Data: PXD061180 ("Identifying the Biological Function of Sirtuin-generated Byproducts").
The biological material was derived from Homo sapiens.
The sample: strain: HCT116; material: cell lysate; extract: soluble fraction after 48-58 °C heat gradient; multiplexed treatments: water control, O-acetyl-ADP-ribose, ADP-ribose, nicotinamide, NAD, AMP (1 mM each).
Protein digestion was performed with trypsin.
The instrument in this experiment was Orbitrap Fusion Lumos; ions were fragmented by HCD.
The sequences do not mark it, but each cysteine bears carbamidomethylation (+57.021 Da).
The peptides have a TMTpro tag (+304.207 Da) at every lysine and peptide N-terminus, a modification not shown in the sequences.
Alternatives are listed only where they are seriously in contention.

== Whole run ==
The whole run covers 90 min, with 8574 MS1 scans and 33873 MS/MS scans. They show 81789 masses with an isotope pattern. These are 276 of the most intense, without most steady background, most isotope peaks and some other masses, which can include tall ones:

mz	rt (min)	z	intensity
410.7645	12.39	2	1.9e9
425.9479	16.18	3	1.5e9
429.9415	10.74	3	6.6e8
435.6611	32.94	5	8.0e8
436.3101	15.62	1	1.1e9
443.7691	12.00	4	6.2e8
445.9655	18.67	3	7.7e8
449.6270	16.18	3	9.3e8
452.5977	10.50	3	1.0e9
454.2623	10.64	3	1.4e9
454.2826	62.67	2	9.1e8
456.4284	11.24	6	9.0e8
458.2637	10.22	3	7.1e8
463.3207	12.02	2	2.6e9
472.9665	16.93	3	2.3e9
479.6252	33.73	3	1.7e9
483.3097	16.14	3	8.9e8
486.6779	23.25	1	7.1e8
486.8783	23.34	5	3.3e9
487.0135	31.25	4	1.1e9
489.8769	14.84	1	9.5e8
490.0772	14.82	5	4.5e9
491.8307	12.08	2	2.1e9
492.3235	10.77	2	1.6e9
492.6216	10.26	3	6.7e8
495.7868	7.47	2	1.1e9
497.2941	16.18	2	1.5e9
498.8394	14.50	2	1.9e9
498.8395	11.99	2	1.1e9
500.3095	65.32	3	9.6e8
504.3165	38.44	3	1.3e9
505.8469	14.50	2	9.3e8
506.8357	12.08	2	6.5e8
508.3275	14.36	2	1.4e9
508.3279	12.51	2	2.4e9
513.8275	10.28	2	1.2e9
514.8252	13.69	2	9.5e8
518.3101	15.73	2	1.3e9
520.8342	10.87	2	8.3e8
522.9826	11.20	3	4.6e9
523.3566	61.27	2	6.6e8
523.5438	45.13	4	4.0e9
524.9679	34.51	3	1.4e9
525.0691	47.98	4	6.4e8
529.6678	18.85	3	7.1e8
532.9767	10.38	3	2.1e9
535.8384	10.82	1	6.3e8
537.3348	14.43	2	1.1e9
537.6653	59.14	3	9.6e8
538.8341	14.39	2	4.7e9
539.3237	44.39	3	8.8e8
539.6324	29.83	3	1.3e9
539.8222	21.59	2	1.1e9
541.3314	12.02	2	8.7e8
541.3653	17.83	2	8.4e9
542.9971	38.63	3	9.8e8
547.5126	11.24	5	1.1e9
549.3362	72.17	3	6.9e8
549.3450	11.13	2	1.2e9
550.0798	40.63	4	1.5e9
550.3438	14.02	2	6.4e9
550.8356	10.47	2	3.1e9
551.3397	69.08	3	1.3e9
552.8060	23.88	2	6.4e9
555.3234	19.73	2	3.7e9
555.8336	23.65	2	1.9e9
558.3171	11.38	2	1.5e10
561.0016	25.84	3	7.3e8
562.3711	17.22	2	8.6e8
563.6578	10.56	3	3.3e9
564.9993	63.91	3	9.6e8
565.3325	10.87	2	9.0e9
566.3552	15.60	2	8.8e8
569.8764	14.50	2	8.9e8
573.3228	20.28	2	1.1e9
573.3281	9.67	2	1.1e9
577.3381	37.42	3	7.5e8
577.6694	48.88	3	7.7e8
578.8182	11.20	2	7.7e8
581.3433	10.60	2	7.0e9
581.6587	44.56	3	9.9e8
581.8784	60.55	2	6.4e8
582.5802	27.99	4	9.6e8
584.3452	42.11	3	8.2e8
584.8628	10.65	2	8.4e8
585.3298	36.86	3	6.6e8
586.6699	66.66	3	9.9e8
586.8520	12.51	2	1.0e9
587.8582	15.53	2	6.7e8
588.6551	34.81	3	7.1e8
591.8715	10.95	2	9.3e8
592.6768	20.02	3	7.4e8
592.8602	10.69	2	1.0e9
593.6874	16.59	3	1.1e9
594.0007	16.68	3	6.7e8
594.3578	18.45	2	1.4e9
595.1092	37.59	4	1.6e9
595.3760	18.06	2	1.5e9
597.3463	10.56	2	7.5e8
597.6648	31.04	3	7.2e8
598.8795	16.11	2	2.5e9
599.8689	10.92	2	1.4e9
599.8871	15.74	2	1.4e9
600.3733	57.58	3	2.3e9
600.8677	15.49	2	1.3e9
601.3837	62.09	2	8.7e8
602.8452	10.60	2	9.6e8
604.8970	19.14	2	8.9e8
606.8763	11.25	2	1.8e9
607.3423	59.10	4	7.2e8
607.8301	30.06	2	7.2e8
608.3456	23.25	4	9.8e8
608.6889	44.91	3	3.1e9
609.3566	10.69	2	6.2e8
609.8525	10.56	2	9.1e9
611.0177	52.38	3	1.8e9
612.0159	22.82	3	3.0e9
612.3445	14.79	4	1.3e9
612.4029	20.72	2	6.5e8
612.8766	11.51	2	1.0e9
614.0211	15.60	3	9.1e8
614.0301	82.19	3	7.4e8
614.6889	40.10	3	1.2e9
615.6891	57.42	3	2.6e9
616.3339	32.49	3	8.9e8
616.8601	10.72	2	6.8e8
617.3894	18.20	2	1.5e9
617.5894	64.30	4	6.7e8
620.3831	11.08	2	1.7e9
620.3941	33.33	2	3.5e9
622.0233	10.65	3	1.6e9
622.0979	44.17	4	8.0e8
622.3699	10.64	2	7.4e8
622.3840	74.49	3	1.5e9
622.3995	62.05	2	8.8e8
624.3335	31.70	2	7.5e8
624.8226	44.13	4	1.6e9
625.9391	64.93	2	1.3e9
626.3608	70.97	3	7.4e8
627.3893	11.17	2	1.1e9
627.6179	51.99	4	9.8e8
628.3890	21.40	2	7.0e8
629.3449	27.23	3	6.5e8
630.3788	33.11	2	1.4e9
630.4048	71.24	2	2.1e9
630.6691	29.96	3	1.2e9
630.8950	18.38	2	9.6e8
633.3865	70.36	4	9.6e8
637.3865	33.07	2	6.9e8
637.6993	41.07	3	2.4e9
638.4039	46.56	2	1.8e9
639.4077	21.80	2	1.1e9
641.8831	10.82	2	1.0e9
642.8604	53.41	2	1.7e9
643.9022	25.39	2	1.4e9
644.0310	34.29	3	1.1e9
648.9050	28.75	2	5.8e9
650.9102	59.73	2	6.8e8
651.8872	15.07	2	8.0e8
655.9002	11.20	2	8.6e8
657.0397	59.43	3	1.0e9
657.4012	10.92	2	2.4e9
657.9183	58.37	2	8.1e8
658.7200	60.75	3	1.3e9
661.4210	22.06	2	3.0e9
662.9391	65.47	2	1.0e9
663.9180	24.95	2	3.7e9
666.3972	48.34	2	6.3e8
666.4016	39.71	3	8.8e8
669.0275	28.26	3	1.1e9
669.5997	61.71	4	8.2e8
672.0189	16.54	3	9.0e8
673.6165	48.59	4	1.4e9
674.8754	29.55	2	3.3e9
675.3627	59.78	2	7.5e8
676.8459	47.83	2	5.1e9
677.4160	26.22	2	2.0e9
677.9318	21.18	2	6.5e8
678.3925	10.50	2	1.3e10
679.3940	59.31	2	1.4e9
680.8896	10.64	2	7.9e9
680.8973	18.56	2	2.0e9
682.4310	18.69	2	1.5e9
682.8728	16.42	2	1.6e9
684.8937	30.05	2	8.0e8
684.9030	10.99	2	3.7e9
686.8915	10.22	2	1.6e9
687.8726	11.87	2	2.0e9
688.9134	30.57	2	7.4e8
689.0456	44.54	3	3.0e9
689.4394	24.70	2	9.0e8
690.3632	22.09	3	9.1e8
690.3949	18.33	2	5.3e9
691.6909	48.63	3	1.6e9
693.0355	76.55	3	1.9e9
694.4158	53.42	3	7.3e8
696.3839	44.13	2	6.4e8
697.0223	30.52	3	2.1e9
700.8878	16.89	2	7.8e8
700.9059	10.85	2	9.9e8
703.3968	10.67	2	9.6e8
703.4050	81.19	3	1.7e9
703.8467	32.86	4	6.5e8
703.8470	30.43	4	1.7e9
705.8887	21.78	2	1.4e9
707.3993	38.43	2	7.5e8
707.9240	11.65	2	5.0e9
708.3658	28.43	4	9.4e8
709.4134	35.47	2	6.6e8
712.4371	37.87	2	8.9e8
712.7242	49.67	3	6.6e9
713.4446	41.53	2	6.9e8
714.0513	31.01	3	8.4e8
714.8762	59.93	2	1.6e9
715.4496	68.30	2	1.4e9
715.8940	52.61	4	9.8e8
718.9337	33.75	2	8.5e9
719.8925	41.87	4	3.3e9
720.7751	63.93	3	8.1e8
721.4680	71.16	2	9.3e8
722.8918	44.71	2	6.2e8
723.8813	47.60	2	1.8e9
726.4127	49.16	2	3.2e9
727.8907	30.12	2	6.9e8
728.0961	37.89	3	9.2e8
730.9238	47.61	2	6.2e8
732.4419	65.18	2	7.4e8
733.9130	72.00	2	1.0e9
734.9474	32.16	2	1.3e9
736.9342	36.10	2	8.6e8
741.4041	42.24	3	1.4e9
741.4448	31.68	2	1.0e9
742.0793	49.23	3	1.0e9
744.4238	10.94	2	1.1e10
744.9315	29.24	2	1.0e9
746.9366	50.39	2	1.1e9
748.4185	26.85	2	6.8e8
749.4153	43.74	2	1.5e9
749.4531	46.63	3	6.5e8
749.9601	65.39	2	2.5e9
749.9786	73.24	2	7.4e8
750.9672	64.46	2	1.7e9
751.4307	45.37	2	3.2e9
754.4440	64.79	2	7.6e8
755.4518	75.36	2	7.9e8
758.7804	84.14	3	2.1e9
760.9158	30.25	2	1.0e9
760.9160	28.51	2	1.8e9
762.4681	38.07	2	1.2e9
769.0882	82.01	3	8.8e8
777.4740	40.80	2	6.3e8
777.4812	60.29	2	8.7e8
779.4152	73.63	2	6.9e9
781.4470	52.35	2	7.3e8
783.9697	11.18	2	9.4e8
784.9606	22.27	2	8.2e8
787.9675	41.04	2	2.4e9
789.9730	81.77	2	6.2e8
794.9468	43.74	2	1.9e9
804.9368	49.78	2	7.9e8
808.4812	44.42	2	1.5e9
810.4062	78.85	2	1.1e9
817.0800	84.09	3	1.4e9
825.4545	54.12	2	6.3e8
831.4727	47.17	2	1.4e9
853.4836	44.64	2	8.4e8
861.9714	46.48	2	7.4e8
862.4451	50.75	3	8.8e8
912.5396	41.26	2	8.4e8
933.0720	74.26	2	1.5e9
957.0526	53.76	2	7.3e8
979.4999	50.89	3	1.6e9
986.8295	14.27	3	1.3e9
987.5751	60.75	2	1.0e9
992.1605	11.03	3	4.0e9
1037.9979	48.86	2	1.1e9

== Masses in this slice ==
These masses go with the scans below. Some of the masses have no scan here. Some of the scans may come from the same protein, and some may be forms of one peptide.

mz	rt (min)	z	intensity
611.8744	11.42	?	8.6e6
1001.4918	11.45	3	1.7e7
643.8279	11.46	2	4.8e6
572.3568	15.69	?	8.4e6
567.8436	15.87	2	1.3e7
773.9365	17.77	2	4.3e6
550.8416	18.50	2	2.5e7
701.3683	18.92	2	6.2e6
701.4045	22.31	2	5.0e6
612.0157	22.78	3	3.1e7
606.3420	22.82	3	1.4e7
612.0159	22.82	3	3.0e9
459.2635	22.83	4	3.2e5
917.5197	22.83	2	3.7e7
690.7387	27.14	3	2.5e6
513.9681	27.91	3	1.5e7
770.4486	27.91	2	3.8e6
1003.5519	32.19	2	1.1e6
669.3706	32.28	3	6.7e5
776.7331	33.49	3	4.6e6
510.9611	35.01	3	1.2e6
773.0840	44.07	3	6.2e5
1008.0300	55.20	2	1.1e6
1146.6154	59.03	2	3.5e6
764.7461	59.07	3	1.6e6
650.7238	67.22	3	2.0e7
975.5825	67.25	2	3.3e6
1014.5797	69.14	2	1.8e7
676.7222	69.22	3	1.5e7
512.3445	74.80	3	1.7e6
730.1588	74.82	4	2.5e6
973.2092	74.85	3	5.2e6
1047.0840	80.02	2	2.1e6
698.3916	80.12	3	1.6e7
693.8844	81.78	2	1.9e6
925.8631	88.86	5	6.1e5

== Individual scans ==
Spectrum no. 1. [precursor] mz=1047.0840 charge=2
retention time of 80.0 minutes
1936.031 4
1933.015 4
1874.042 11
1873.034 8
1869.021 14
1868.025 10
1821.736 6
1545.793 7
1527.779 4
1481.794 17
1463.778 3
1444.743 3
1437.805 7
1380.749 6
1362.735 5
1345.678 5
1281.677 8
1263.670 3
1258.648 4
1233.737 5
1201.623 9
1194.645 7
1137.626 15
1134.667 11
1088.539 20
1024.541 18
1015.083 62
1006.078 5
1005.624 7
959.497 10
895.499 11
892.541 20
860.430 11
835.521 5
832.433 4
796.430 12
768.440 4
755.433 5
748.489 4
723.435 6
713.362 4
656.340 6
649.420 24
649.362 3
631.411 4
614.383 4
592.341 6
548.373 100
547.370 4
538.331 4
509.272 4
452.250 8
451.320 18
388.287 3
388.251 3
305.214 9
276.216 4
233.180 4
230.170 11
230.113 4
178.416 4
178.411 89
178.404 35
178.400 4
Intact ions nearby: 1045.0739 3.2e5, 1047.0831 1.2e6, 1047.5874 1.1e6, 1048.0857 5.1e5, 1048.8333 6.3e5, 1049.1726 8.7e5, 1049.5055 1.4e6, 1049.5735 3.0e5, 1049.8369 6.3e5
Sequence: M[+15.9949]GFGFVEIGSVTPK
Reliability: confident
Runners-up: none found
From: Dihydroorotate dehydrogenase (quinone), mitochondrial (DHODH, Q02127)
Peak labels: intact tag = 305.214, y1 = 451.320, b1 = 452.250, b2 = 509.272, y2 = 548.373, b3-CH4SO = 592.341, y3-H2O = 631.411, b4-CH4SO = 649.362, y3 = 649.420, b3 = 656.340, b4 = 713.362, y4 = 748.489, b5-CH4SO = 796.430, a5 = 832.433, y5 = 835.521, b5 = 860.430, y6 = 892.541, b6-CH4SO = 895.499, b6 = 959.497, y7 = 1005.624, precursor-CH4SO(2+) = 1015.083, b7-CH4SO = 1024.541, b7 = 1088.539, y8 = 1134.667, b8-CH4SO = 1137.626, b9-CH4SO = 1194.645, b8 = 1201.623, y9 = 1233.737, b9 = 1258.648, b10-CH4SO = 1281.677, b10 = 1345.678, b11-CH4SO = 1380.749, b11 = 1444.743, b12-CH4SO = 1481.794, b12-H2O = 1527.779, b12 = 1545.793

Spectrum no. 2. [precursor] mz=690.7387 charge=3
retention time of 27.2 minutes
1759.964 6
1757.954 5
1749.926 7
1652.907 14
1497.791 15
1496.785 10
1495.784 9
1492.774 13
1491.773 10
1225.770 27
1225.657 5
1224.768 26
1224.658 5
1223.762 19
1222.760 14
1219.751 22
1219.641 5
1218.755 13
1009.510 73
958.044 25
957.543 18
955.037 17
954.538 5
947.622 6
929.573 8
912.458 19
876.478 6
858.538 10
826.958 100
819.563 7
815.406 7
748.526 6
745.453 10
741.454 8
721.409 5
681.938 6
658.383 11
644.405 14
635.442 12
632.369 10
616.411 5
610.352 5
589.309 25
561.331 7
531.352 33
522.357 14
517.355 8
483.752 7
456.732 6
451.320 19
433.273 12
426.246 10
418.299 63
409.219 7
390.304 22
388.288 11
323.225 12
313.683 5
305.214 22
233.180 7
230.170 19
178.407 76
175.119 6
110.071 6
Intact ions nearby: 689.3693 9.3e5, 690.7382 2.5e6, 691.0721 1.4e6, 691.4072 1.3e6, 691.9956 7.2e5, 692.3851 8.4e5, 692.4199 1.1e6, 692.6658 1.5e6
Sequence: IPNKPPPEYPGPR
Reliability: confident
Runners-up: none found
From: Tyrosine-protein phosphatase non-receptor type 14 (PTPN14, Q15678)
Peak labels: y1 = 175.119, intact tag = 305.214, a1 = 390.304, y4-NH3 = 409.219, b1 = 418.299, y4 = 426.246, y8(2+) = 456.732, b4(2+) = 531.352, y5 = 589.309, int. PNK = 644.405, y10(2+) = 721.409, b8(2+) = 741.454, y7 = 815.406, y12(2+) = 826.958, y8 = 912.458, y9 = 1009.510, y12 = 1652.907

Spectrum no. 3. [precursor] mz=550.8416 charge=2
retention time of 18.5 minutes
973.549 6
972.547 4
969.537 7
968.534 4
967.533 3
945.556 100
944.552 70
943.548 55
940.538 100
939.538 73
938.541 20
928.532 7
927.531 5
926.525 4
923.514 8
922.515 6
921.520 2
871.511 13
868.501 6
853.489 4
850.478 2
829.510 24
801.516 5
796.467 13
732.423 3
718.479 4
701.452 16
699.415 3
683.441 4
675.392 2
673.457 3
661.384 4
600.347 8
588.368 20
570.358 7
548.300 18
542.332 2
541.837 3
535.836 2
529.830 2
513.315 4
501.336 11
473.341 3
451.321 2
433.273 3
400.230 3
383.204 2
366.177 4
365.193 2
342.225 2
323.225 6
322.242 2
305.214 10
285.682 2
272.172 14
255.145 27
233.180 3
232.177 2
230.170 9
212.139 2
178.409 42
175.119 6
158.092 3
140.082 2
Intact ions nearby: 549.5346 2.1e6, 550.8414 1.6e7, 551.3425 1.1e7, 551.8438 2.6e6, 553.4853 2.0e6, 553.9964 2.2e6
Sequence: PVSLQPR
Reliability: confident
Runners-up: none found
From: Ubiquitin carboxyl-terminal hydrolase 10 (USP10, Q14694)
Peak labels: y1-NH3 = 158.092, y1 = 175.119, y2-NH3 = 255.145, y2 = 272.172, intact tag = 305.214, y3-NH3 = 383.204, y3 = 400.230, a2 = 473.341, b2 = 501.336, y4 = 513.315, precursor-H2O(2+) = 541.837, precursor-NH3(2+) = 542.332, b3-H2O = 570.358, b3 = 588.368, y5 = 600.347, a4 = 673.457, b4-H2O = 683.441, y6 = 699.415, b4 = 701.452, a5 = 801.516, b5 = 829.510

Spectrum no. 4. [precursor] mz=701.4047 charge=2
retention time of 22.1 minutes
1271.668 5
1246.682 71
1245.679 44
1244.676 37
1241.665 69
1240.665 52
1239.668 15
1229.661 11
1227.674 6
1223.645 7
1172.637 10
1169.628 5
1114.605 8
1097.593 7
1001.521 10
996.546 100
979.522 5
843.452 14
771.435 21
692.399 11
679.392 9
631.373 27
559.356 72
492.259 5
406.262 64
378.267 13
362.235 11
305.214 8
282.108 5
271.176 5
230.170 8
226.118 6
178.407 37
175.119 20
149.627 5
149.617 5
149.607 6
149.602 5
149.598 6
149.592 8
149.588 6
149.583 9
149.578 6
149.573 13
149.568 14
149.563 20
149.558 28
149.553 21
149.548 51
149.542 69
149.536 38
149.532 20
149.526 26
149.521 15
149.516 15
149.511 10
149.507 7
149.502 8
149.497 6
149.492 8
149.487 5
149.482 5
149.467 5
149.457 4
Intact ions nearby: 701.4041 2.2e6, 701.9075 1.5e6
Sequence: TPQPDSALIR
Reliability: confident
Runners-up: none found
From: Protoporphyrinogen oxidase (PPOX, P50336)
Peak labels: y1 = 175.119, y2-NH3 = 271.176, intact tag = 305.214, a1 = 378.267, b1 = 406.262, y5 = 559.356, b3 = 631.373, precursor-H2O(2+) = 692.399, y7 = 771.435, b5 = 843.452, y9-NH3 = 979.522, y9 = 996.546, b7 = 1001.521, b8 = 1114.605

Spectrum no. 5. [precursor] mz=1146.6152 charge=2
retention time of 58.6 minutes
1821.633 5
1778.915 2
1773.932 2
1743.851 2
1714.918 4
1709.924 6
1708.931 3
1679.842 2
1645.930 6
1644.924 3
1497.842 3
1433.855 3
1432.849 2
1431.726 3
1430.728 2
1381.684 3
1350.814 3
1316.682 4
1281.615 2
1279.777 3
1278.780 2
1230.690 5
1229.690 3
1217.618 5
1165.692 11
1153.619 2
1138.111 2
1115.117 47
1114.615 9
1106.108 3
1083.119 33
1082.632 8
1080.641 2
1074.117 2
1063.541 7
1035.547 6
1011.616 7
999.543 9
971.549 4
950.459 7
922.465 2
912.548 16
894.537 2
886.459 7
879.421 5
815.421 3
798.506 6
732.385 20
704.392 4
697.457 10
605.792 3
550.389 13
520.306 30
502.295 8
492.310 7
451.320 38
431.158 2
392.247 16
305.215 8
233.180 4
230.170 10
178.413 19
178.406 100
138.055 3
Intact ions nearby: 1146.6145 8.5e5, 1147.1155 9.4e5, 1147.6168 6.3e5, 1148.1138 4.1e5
Sequence: SQPDM[+15.9949]AIM[+15.9949]AVNTFVK
Reliability: confident
Runners-up: none found
From: AP-1 complex subunit beta-1 (AP1B1, Q10567)
Peak labels: intact tag = 305.215, b1 = 392.247, int. PDM[+15.9949]A = 431.158, y1 = 451.320, a2 = 492.310, b2-H2O = 502.295, b2 = 520.306, y2 = 550.389, y3 = 697.457, a4 = 704.392, b4 = 732.385, y4 = 798.506, b5-CH4SO = 815.421, b5 = 879.421, b6-CH4SO = 886.459, y5-H2O = 894.537, y5 = 912.548, a6 = 922.465, b6 = 950.459, b7-CH4SO = 999.543, y6 = 1011.616, a7 = 1035.547, b7 = 1063.541, precursor-CH4SO(2+) = 1114.615, precursor-NH3(2+) = 1138.111, y8-CH4SO = 1165.692, b9-CH4SO = 1217.618, y8 = 1229.690, y9-CH4SO = 1278.780, y9-CH4SO+i = 1279.777, b9 = 1281.615, b10-CH4SO = 1316.682, b11-CH4SO = 1430.728, b11-CH4SO+i = 1431.726, y13-CH4SO = 1708.931, y13-CH4SO+i = 1709.924

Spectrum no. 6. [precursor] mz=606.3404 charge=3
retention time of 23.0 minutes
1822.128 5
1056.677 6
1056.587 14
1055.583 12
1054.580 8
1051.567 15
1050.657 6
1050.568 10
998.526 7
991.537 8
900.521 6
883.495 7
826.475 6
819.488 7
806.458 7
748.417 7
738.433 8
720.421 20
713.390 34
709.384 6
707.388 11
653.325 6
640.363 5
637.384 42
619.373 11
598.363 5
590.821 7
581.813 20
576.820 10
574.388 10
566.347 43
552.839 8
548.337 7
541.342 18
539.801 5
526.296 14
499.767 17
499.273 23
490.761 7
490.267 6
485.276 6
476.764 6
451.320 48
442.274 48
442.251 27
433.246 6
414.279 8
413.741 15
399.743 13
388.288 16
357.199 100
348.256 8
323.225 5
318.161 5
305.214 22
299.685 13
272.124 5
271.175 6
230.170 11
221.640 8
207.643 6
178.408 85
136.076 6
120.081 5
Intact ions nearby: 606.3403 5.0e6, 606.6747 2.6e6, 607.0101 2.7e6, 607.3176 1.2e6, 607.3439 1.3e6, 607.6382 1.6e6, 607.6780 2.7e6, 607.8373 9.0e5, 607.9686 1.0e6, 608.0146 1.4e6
Sequence: HVGDLGN[-17.0265]VTADK
Reliability: leaning
Runners-up: none found
From: Superoxide dismutase [Cu-Zn] (SOD1, P00441), if the peptide is right
Peak labels: b1(2+) = 221.640, b2(2+) = 271.175, int. VGD = 272.124, b3(2+) = 299.685, intact tag = 305.214, b4(2+) = 357.199, b5(2+) = 413.741, a1 = 414.279, b6-H2O(2+) = 433.246, b6(2+) = 442.251, b1 = 442.274, y1 = 451.320, b7(2+) = 490.761, b2 = 541.342, y2-H2O = 548.337, y2 = 566.347, b9-H2O(2+) = 581.813, b9(2+) = 590.821, b3 = 598.363, y3-H2O = 619.373, y3 = 637.384, b4 = 713.390, y4-H2O = 720.421, y4 = 738.433, y5-H2O = 819.488, b5 = 826.475, b6 = 883.495, y7 = 991.537

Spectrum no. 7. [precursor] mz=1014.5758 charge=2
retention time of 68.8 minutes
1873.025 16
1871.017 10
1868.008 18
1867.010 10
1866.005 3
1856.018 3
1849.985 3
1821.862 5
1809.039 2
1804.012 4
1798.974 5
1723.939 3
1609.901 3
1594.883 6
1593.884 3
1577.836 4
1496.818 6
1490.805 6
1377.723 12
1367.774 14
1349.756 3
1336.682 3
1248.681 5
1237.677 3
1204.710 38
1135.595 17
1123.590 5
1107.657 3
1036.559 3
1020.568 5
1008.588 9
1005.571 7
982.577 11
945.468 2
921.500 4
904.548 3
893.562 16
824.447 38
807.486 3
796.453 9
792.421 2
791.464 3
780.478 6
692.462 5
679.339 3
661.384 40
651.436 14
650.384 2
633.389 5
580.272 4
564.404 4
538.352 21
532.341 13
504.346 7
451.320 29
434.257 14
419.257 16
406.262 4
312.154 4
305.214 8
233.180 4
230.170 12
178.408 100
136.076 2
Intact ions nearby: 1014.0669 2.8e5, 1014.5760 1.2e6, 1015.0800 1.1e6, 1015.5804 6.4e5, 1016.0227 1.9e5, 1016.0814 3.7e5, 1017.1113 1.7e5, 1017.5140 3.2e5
Sequence: NIEYPVDLEISK
Reliability: confident
Runners-up: none found
From: Ubiquitin carboxyl-terminal hydrolase 10 (USP10, Q14694)
Peak labels: imm. Y = 136.076, intact tag = 305.214, int. PVD = 312.154, b1 = 419.257, y1 = 451.320, a2 = 504.346, b2 = 532.341, y2 = 538.352, a3 = 633.389, y3 = 651.436, b3 = 661.384, y4 = 780.478, y11-H2O(2+) = 796.453, b4 = 824.447, y5 = 893.562, b5 = 921.500, precursor-H2O(2+) = 1005.571, y6 = 1008.588, b6 = 1020.568, y7 = 1107.657, b7 = 1135.595, y8 = 1204.710, b8 = 1248.681, y9-H2O = 1349.756, y9 = 1367.774, b9 = 1377.723, b10 = 1490.805, y10 = 1496.818, b11 = 1577.836, y11 = 1609.901

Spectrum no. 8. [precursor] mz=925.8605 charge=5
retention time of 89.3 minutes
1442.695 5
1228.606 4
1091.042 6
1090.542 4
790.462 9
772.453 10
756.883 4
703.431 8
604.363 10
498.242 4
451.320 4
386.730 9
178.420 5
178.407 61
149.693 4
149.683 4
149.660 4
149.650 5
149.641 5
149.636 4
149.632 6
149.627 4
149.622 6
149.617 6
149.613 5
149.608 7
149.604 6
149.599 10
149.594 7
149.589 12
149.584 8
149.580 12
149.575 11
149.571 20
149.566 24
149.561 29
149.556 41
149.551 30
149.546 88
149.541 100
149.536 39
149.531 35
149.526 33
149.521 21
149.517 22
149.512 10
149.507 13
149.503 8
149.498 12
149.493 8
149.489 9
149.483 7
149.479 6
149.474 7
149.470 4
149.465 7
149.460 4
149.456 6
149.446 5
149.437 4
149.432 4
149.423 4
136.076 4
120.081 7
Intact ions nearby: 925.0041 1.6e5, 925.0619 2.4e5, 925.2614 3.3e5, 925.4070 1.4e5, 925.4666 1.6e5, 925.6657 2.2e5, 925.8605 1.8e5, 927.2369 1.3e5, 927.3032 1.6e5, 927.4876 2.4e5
Sequence: unassigned

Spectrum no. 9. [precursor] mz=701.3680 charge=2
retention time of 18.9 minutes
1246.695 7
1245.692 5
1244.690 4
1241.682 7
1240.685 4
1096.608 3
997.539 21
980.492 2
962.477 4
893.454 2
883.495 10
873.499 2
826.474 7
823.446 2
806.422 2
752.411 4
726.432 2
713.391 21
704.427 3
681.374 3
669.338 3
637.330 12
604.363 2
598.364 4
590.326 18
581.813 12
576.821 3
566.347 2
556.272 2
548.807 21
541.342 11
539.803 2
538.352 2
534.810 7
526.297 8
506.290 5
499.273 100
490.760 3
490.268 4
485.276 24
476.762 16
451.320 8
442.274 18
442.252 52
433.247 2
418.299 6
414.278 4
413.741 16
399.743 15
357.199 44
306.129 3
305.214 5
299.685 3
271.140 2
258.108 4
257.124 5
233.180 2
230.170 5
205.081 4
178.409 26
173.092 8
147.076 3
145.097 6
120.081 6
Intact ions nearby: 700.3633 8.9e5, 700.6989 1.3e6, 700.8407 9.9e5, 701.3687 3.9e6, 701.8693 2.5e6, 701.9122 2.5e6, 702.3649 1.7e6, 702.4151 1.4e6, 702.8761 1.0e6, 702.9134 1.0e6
Sequence: HVGDLGNVTAD
Reliability: confident
Runners-up: none found
From: Superoxide dismutase [Cu-Zn] (SOD1, P00441)
Peak labels: int. TA-CO = 145.097, int. TA = 173.092, y2 = 205.081, int. GNV = 271.140, intact tag = 305.214, y3 = 306.129, b5(2+) = 413.741, a1 = 414.278, b6-H2O(2+) = 433.247, b6(2+) = 442.252, b1 = 442.274, b7-H2O(2+) = 490.268, b7-NH3(2+) = 490.760, b7(2+) = 499.273, b8-H2O(2+) = 539.803, b2 = 541.342, b8(2+) = 548.807, b9-H2O(2+) = 590.326, b3 = 598.364, b4 = 713.391, b5 = 826.474, b6 = 883.495, b7 = 997.539, b8 = 1096.608

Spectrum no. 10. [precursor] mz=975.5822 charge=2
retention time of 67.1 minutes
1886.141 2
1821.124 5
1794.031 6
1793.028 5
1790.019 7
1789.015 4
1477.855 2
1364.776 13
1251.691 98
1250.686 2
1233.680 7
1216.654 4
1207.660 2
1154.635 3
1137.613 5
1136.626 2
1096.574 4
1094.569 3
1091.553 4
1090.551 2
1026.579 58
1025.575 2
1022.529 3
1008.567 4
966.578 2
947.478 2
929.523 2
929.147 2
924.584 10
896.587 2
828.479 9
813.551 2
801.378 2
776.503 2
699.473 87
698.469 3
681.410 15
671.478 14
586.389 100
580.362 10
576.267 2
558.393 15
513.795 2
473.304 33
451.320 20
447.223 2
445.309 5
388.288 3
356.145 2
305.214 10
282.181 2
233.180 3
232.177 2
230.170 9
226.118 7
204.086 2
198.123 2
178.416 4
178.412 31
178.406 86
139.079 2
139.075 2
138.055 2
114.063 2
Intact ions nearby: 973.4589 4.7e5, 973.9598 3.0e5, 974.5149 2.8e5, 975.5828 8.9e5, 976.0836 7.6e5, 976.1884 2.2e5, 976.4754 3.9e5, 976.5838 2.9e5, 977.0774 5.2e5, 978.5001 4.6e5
Sequence: PALIPQPTFTEK
Reliability: confident
Runners-up: none found
From: Nuclear pore complex protein Nup107 (NUP107, P57740)
Peak labels: int. PQ-CO = 198.123, int. PQ = 226.118, intact tag = 305.214, a2 = 445.309, int. PTFT = 447.223, y1 = 451.320, b2 = 473.304, y6(2+) = 513.795, a3 = 558.393, int. PTFTE = 576.267, y2 = 580.362, b3 = 586.389, a4 = 671.478, y3 = 681.410, b4 = 699.473, y4 = 828.479, a6 = 896.587, b6 = 924.584, y5 = 929.523, precursor-H2O(2+) = 966.578, y6-H2O = 1008.567, y6 = 1026.579, y7-H2O = 1136.626, y7-NH3 = 1137.613, y7 = 1154.635, y8-H2O = 1233.680, y8 = 1251.691, y9 = 1364.776, y10 = 1477.855

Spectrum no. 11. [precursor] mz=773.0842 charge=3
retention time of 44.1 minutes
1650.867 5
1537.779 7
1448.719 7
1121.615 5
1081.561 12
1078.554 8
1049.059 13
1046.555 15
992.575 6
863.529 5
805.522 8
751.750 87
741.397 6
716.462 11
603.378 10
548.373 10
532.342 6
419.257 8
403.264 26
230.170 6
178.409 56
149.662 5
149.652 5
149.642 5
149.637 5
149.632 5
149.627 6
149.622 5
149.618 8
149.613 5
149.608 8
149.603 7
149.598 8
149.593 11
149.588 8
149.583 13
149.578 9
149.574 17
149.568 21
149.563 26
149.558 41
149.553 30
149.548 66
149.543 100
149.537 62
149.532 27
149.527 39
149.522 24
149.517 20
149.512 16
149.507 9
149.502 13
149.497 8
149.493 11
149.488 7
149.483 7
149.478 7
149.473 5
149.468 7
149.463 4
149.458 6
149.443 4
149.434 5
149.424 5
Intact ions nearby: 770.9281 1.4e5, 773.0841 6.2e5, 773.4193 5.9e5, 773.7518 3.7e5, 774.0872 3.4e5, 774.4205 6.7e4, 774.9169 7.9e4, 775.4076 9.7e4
Sequence: NLALFEEEM[+15.9949]DTRPK
Reliability: fairly confident
Runners-up: none found
From: Solute carrier family 12 member 6 (SLC12A6, Q9UHW9)
Peak labels: y4(2+) = 403.264, b1 = 419.257, b2 = 532.342, y2 = 548.373, b3 = 603.378, b4 = 716.462, precursor-CH4SO(3+) = 751.750, y4 = 805.522, b5 = 863.529, b6 = 992.575, b7 = 1121.615, b10-CH4SO = 1448.719, y10-CH4SO = 1537.779, y11-CH4SO = 1650.867

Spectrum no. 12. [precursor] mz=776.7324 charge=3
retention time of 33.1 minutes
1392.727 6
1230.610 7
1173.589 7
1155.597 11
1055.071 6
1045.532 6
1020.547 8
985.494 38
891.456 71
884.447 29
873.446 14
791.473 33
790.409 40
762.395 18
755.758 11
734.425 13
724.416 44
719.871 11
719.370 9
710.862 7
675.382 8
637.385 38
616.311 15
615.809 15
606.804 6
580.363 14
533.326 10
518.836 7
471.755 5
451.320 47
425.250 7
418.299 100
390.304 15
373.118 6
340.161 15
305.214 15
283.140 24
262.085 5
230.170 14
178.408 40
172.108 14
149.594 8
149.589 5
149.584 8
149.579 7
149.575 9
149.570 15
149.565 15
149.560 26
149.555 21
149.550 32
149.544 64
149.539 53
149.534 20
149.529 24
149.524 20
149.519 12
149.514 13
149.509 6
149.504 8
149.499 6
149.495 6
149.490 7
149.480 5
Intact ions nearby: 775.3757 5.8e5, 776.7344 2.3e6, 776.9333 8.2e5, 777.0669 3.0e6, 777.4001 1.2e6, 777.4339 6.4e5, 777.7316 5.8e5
Sequence: LPCDTPGQGLTCSGEK
Reliability: confident
Runners-up: none found
From: Nuclear receptor coactivator 3 (NCOA3, Q9Y6Q9)
Peak labels: int. TC = 262.085, int. PGQ = 283.140, intact tag = 305.214, int. PGQG = 340.161, int. PCD = 373.118, a1 = 390.304, b1 = 418.299, y1 = 451.320, y2 = 580.363, y3 = 637.385, b3 = 675.382, y11-NH3(2+) = 710.862, y11(2+) = 719.370, y11(2+)+i = 719.871, y4 = 724.416, b4 = 790.409, b5-H2O = 873.446, y5 = 884.447, b5 = 891.456, y6 = 985.494, b7 = 1045.532, y8 = 1155.597, b8 = 1173.589, b9 = 1230.610

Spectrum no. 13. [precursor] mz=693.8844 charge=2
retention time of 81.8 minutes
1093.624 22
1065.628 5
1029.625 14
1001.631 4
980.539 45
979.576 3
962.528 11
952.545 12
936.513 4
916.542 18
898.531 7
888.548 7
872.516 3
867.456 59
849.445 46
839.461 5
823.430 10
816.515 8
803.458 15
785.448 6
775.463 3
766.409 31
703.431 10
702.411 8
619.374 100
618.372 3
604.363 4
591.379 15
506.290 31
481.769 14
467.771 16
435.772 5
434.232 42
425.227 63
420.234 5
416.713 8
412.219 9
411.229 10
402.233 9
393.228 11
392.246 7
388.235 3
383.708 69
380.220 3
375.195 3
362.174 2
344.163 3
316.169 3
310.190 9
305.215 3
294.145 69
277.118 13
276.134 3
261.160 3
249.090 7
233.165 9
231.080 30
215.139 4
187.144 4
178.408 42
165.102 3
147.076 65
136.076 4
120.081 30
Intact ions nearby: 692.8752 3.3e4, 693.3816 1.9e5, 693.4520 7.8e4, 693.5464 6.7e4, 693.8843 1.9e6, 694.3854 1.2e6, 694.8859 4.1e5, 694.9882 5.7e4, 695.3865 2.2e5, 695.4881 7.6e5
Sequence: SNIM[+15.9949]TLLFQ
Reliability: confident
Runners-up: none found
From: Transportin-2 (TNPO2, O14787)
Peak labels: imm. F = 120.081, y1 = 147.076, int. TL-CO = 187.144, int. TL = 215.139, int. M[+15.9949]T-H2O = 231.080, int. LF-CO = 233.165, int. M[+15.9949]T = 249.090, int. LF = 261.160, y2-H2O = 276.134, y2-NH3 = 277.118, y2 = 294.145, intact tag = 305.215, int. IM[+15.9949]T-H2O = 344.163, int. IM[+15.9949]T = 362.174, b1 = 392.246, b2 = 506.290, a3 = 591.379, b3 = 619.374, b4-CH4SO = 702.411, b4 = 766.409, b5-CH4SO = 803.458, a5 = 839.461, b5-H2O = 849.445, b5 = 867.456, b6-CH4SO = 916.542, a6 = 952.545, b6-H2O = 962.528, b6 = 980.539, b7-CH4SO = 1029.625, a7 = 1065.628, b7 = 1093.624

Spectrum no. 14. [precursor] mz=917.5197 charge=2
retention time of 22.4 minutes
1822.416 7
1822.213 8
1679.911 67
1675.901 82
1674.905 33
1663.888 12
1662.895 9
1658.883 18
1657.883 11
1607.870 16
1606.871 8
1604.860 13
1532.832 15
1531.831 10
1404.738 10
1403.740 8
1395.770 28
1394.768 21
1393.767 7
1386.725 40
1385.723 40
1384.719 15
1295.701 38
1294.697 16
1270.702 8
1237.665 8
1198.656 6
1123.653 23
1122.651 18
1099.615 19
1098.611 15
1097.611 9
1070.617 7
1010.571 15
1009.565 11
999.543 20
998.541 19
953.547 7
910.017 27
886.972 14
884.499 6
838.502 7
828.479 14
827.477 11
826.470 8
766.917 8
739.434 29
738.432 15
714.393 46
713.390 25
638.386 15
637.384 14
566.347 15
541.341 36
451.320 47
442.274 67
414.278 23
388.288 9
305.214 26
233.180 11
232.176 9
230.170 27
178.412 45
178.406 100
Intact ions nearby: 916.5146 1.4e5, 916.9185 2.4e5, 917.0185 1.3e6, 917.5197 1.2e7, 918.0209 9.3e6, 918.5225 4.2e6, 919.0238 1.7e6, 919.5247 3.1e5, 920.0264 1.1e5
Compared with scan 9, this peptide measures about 432.30 Da heavier. Recurring here: that scan's b1, b2, b4 and b5. Moved by the same mass: that scan's y2 to 637.384 (y3 here), y3 to 738.432 (y4 here).
Sequence: HVGDLGNVTADK
Reliability: confident
Runners-up: none found
From: Superoxide dismutase [Cu-Zn] (SOD1, P00441)
Peak labels: intact tag = 305.214, a1 = 414.278, b1 = 442.274, y1 = 451.320, b2 = 541.341, y2 = 566.347, y3 = 637.384, b4 = 713.390, y4 = 738.432, b5 = 826.470

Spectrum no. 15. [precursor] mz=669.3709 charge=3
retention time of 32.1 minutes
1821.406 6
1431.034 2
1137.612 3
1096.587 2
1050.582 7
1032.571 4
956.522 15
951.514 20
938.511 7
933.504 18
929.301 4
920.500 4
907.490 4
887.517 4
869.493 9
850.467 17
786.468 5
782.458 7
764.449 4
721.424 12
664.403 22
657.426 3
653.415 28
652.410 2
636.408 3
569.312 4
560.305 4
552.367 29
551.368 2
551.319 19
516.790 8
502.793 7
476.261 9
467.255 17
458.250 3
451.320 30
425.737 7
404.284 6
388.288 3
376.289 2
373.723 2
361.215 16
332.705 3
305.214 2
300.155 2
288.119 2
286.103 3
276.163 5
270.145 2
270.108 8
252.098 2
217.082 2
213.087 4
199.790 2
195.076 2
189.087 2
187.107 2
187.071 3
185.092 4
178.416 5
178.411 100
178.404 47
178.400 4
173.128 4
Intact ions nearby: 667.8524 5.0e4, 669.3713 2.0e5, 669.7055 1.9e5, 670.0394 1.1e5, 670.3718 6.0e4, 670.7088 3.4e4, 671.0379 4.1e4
Sequence: VM[+15.9949]LGETVSSETTK
Reliability: confident
Runners-up: none found
From: E3 ubiquitin-protein ligase E3D (UBE3D, Q7Z6J8)
Peak labels: int. GE = 187.071, int. VS = 187.107, int. SE-CO = 189.087, int. SE = 217.082, int. GET-H2O = 270.108, int. GET = 288.119, int. LGE = 300.155, intact tag = 305.214, a1 = 376.289, b1 = 404.284, y1 = 451.320, b2 = 551.319, y2 = 552.367, a3 = 636.408, y3 = 653.415, b4-CH4SO = 657.426, b3 = 664.403, b4 = 721.424, y4-H2O = 764.449, y4 = 782.458, b5-CH4SO = 786.468, b5 = 850.467, y5 = 869.493, b6-CH4SO = 887.517, b6-H2O = 933.504, y6-H2O = 938.511, b6 = 951.514, y6 = 956.522, b7-H2O = 1032.571, b7 = 1050.582, b8 = 1137.612

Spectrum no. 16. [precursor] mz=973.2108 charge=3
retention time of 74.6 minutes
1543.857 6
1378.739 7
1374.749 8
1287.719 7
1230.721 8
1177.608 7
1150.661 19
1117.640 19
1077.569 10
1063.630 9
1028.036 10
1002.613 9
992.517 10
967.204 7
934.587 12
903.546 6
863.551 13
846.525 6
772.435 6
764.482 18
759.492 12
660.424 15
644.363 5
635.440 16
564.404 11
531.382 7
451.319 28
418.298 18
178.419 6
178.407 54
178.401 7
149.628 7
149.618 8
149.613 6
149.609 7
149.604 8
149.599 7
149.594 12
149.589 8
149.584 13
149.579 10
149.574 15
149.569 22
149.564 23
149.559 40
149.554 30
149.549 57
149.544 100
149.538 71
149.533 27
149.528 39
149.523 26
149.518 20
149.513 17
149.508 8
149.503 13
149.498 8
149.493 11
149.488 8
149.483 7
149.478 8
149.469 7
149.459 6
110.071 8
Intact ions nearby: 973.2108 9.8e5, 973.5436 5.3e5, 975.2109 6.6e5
Sequence: ILEVSGVDLQNASHSEAVEAIK
Reliability: confident
Runners-up: none found
From: InaD-like protein (PATJ, Q8NI35)
Peak labels: imm. H = 110.071, b1 = 418.298, y1 = 451.319, b2 = 531.382, y2 = 564.404, y3 = 635.440, y9(2+) = 644.363, b3 = 660.424, b4 = 759.492, y4 = 764.482, b5 = 846.525, y5 = 863.551, b6 = 903.546, y6 = 934.587, precursor-H2O(3+) = 967.204, b16(2+) = 992.517, b7 = 1002.613, b17(2+) = 1028.036, y7 = 1063.630, b18(2+) = 1077.569, b8 = 1117.640, y8 = 1150.661, b20(2+) = 1177.608, b9 = 1230.721, y9 = 1287.719, y10 = 1374.749, b12 = 1543.857

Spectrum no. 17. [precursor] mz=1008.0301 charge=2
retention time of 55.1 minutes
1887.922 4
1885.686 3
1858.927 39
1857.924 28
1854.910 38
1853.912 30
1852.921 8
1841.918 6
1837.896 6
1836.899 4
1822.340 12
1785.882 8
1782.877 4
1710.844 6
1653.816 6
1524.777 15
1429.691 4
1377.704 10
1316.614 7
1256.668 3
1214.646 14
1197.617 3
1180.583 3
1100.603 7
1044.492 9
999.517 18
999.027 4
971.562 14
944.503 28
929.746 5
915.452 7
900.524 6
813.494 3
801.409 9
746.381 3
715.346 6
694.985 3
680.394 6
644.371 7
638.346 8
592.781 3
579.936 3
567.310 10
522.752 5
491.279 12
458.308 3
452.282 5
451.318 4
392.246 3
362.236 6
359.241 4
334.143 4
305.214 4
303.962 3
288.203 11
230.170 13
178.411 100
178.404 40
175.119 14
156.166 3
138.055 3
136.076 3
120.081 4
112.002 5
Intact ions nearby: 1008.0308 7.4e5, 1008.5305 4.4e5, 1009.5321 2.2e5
Sequence: GEFYNEASNLQVAIR
Reliability: confident
Runners-up: none found
From: NADH dehydrogenase [ubiquinone] flavoprotein 1, mitochondrial (NDUFV1, P49821)
Peak labels: imm. F = 120.081, imm. Y = 136.076, y1 = 175.119, y2 = 288.203, intact tag = 305.214, y3 = 359.241, b1 = 362.236, y4 = 458.308, b2 = 491.279, b3 = 638.346, b4 = 801.409, y7 = 813.494, y8 = 900.524, b5 = 915.452, y9 = 971.562, precursor-H2O(2+) = 999.027, precursor-NH3(2+) = 999.517, b6 = 1044.492, y10 = 1100.603, y11-NH3 = 1197.617, y11 = 1214.646, b9 = 1316.614, y12 = 1377.704, b10 = 1429.691, y13 = 1524.777, y14 = 1653.816

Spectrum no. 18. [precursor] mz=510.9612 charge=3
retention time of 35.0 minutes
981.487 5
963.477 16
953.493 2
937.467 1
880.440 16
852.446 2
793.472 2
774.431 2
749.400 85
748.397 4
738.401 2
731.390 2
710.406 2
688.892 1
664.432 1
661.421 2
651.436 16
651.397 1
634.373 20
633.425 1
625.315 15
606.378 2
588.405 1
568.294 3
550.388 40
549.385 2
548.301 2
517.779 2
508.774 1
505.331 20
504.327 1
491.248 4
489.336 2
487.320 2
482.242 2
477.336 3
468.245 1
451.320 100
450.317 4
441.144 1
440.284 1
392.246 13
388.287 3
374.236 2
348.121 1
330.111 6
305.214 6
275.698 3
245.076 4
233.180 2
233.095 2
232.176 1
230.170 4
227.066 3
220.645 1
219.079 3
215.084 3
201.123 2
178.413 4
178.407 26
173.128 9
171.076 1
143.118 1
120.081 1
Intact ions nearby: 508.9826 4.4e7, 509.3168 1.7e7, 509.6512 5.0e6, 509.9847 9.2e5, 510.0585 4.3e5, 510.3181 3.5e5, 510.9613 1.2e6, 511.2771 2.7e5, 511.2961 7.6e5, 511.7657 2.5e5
Sequence: SIEDMTVK
Reliability: confident
Runners-up: none found
From: CAP-Gly domain-containing linker protein 1 (CLIP1, P30622)
Peak labels: int. TV-CO = 173.128, int. TV = 201.123, int. MT-H2O = 215.084, int. ED-H2O = 227.066, int. MT = 233.095, int. ED = 245.076, y2(2+) = 275.698, intact tag = 305.214, int. DMT-H2O = 330.111, int. DMT = 348.121, b1 = 392.246, y1 = 451.320, a2 = 477.336, b2-H2O = 487.320, b2 = 505.331, y2 = 550.388, a3 = 606.378, y3-H2O = 633.425, b3 = 634.373, y3 = 651.436, b4-H2O = 731.390, b4 = 749.400, a5 = 852.446, b5 = 880.440, a6 = 953.493, b6-H2O = 963.477, b6 = 981.487

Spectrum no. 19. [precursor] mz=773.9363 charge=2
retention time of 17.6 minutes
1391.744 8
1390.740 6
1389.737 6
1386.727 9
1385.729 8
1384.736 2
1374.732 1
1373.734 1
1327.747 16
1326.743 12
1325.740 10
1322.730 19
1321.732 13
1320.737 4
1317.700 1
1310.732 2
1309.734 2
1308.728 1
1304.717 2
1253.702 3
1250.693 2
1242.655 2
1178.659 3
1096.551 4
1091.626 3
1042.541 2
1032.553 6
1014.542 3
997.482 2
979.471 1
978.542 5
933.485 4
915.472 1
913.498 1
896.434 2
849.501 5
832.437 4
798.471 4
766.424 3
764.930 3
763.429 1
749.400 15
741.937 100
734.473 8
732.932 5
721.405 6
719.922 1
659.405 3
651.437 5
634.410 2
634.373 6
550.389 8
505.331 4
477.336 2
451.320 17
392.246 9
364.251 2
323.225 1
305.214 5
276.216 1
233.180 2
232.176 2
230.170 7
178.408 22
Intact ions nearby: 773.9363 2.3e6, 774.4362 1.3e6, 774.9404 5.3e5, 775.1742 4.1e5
Relative to scan 18, this peptide measures about 16.00 Da heavier. Shared peaks include that scan's b1, b2, b3, b4, y1, y2 and y3. Moved by the same mass: that scan's b5 to 896.434, b6 to 997.482.
Sequence: SIEDM[+15.9949]TVK
Reliability: confident
Runners-up: none found
From: CAP-Gly domain-containing linker protein 1 (CLIP1, P30622)
Peak labels: intact tag = 305.214, a1 = 364.251, b1 = 392.246, y1 = 451.320, a2 = 477.336, b2 = 505.331, y2 = 550.389, b3 = 634.373, y3-NH3 = 634.410, y3 = 651.437, a4 = 721.405, y4-CH4SO = 734.473, precursor-CH4SO(2+) = 741.937, b4 = 749.400, precursor-H2O(2+) = 764.930, y4 = 798.471, b5-CH4SO = 832.437, y5-CH4SO = 849.501, b5 = 896.434, y5 = 913.498, b6-CH4SO = 933.485, y6-CH4SO = 978.542, b6-H2O = 979.471, b6 = 997.482, b7-CH4SO = 1032.553, y6 = 1042.541, y7-CH4SO = 1091.626, b7 = 1096.551

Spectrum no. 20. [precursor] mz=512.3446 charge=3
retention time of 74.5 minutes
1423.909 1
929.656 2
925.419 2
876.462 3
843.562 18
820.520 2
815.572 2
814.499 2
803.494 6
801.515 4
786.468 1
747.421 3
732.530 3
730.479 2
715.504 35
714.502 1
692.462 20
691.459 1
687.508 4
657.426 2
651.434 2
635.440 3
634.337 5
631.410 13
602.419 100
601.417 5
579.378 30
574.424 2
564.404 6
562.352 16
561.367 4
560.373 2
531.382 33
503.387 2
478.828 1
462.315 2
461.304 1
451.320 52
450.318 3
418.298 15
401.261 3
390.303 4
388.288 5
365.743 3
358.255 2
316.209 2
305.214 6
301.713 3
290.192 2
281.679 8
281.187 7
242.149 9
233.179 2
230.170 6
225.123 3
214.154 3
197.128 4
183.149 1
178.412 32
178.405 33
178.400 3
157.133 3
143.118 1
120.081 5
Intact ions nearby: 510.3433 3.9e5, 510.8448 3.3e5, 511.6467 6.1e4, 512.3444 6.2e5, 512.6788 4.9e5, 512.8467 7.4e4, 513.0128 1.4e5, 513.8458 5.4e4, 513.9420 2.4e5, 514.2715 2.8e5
Sequence: LLALQLQK
Reliability: confident
Runners-up: none found
From: E3 ubiquitin-protein ligase RNF168 (RNF168, Q8IYW5)
Peak labels: int. LQ-CO = 214.154, int. LQ = 242.149, y2-NH3(2+) = 281.679, y2(2+) = 290.192, intact tag = 305.214, a1 = 390.303, b1 = 418.298, y1 = 451.320, a2 = 503.387, b2 = 531.382, y2-H2O = 561.367, y2-NH3 = 562.352, a3 = 574.424, y2 = 579.378, b3 = 602.419, a4 = 687.508, y3 = 692.462, b4 = 715.504, y4-NH3 = 803.494, a5 = 815.572, y4 = 820.520, b5 = 843.562

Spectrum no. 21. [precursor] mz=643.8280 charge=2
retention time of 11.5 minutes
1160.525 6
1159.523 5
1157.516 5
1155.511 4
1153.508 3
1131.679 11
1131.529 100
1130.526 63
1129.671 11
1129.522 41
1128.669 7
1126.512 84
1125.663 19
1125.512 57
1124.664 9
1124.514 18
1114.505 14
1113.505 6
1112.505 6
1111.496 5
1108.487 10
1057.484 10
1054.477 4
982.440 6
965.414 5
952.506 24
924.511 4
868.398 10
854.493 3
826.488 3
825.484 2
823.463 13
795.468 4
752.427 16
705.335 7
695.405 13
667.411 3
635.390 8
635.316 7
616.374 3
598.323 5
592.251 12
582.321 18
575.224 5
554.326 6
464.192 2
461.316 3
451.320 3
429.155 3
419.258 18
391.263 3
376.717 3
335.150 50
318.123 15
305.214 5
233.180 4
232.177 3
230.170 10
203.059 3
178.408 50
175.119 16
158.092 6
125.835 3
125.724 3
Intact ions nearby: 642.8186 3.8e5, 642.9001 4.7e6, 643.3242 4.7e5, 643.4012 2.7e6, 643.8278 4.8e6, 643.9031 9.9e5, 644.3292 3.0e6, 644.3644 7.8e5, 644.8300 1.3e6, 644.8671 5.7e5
Sequence: NYLGAECR
Reliability: confident
Runners-up: none found
From: Protein flightless-1 homolog (FLII, Q13045)
Peak labels: y1-NH3 = 158.092, y1 = 175.119, intact tag = 305.214, y2-NH3 = 318.123, y2 = 335.150, a1 = 391.263, b1 = 419.258, y3 = 464.192, a2 = 554.326, y5-NH3 = 575.224, b2 = 582.321, y5 = 592.251, precursor-NH3(2+) = 635.316, a3 = 667.411, b3 = 695.405, y6 = 705.335, b4 = 752.427, a5 = 795.468, b5 = 823.463, y7 = 868.398, a6 = 924.511, b6 = 952.506

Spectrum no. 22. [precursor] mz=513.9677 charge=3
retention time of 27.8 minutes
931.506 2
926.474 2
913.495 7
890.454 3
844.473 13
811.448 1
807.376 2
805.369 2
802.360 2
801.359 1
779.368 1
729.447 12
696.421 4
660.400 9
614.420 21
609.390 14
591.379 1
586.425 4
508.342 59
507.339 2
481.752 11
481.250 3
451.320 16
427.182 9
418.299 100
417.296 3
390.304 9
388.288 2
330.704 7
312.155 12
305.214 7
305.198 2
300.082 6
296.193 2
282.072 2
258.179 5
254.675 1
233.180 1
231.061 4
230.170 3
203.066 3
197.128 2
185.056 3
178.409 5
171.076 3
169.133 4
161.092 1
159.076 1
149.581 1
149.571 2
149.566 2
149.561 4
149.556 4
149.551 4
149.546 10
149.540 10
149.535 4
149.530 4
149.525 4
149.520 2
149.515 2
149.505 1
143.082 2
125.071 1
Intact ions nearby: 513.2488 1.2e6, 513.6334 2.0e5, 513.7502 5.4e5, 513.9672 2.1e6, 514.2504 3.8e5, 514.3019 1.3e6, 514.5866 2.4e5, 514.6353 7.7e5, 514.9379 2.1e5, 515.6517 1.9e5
Sequence: LPVDDSTGK
Reliability: confident
Runners-up: none found
From: Kanadaptin (SLC4A1AP, Q9BWU0)
Peak labels: int. TG = 159.076, int. PV-CO = 169.133, int. DS-H2O = 185.056, int. PV = 197.128, int. DS = 203.066, int. DD = 231.061, y2(2+) = 254.675, y3-H2O(2+) = 296.193, y3(2+) = 305.198, intact tag = 305.214, int. PVD = 312.155, a1 = 390.304, b1 = 418.299, int. PVDD = 427.182, y1 = 451.320, y2 = 508.342, a3 = 586.425, y3-H2O = 591.379, y3 = 609.390, b3 = 614.420, y4 = 696.421, b4 = 729.447, y5 = 811.448, b5 = 844.473, b6-H2O = 913.495, y6 = 926.474, b6 = 931.506

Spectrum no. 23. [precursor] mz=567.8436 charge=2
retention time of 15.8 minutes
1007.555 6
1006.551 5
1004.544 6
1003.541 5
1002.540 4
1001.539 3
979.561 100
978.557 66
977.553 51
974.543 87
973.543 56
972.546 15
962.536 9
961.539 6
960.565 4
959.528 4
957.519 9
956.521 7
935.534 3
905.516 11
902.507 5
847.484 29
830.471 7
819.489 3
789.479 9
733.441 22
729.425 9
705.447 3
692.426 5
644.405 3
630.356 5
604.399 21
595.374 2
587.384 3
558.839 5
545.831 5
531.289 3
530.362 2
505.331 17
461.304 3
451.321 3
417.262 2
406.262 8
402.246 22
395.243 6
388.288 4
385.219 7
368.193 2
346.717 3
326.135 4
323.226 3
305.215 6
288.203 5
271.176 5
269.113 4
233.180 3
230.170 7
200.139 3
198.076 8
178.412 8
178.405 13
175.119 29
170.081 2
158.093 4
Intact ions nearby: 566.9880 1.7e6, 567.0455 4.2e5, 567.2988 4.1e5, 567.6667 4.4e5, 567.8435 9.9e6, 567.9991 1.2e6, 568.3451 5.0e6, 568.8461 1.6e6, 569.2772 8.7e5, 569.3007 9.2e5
Sequence: TVVENIR
Reliability: confident
Runners-up: none found
From: Nuclear pore complex protein Nup107 (NUP107, P57740)
Peak labels: y1-NH3 = 158.093, y1 = 175.119, y2-NH3 = 271.176, y2 = 288.203, intact tag = 305.215, y3-NH3 = 385.219, y3 = 402.246, b1 = 406.262, b2 = 505.331, y4 = 531.289, precursor-H2O(2+) = 558.839, b3 = 604.399, y5 = 630.356, a4 = 705.447, y6 = 729.425, b4 = 733.441, a5 = 819.489, b5 = 847.484, b6 = 960.565

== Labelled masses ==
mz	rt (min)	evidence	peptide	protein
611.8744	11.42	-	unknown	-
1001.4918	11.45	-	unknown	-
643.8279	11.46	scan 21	NYLGAECR	FLII
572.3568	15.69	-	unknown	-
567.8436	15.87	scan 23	TVVENIR	NUP107
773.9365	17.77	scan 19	SIEDM[+15.9949]TVK	CLIP1
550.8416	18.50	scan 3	PVSLQPR	USP10
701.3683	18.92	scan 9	HVGDLGNVTAD	SOD1
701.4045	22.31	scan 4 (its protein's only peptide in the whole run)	TPQPDSALIR	PPOX (rests on one peptide)
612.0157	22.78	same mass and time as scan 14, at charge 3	HVGDLGNVTADK	SOD1
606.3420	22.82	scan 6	HVGDLGN[-17.0265]VTADK (uncertain)	SOD1, if the peptide is right
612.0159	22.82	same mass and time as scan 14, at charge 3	HVGDLGNVTADK	SOD1
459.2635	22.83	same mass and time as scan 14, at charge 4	HVGDLGNVTADK	SOD1
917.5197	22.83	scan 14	HVGDLGNVTADK	SOD1
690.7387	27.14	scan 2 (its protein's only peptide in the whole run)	IPNKPPPEYPGPR	PTPN14 (rests on one peptide)
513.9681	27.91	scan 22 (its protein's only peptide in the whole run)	LPVDDSTGK	SLC4A1AP (rests on one peptide)
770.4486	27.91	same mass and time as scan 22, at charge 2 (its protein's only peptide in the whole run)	LPVDDSTGK	SLC4A1AP (rests on one peptide)
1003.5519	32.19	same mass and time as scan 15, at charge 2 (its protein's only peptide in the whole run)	VM[+15.9949]LGETVSSETTK	UBE3D (rests on one peptide)
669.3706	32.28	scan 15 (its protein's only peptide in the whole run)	VM[+15.9949]LGETVSSETTK	UBE3D (rests on one peptide)
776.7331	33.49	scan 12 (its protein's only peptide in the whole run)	LPCDTPGQGLTCSGEK	NCOA3 (rests on one peptide)
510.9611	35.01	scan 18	SIEDMTVK	CLIP1
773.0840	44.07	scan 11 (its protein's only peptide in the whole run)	NLALFEEEM[+15.9949]DTRPK	SLC12A6 (rests on one peptide)
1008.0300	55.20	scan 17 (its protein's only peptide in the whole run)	GEFYNEASNLQVAIR	NDUFV1 (rests on one peptide)
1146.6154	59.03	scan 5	SQPDM[+15.9949]AIM[+15.9949]AVNTFVK	AP1B1
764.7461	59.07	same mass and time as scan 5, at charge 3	SQPDM[+15.9949]AIM[+15.9949]AVNTFVK	AP1B1
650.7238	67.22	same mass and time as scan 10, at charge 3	PALIPQPTFTEK	NUP107
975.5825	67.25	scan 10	PALIPQPTFTEK	NUP107
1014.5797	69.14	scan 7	NIEYPVDLEISK	USP10
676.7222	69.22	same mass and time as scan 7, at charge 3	NIEYPVDLEISK	USP10
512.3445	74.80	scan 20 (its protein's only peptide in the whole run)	LLALQLQK	RNF168 (rests on one peptide)
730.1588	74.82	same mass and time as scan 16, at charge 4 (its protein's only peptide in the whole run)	ILEVSGVDLQNASHSEAVEAIK	PATJ (rests on one peptide)
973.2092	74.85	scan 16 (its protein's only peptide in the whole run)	ILEVSGVDLQNASHSEAVEAIK	PATJ (rests on one peptide)
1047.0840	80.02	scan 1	M[+15.9949]GFGFVEIGSVTPK	DHODH
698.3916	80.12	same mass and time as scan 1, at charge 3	M[+15.9949]GFGFVEIGSVTPK	DHODH
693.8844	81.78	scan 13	SNIM[+15.9949]TLLFQ	TNPO2
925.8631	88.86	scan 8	unknown	-

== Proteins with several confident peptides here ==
- Scans 3 and 7: 2 peptides of Ubiquitin carboxyl-terminal hydrolase 10 (USP10, Q14694). These scans cover residues 409-415 and 703-714 of its 798 residues.
- Scans 9 and 14: 2 peptides of Superoxide dismutase [Cu-Zn] (SOD1, P00441). These scans cover residues 81-92 of its 154 residues. Scan 6 may belong here too.
- Scans 10 and 23: 2 peptides of Nuclear pore complex protein Nup107 (NUP107, P57740). These scans cover residues 638-644 and 774-785 of its 925 residues.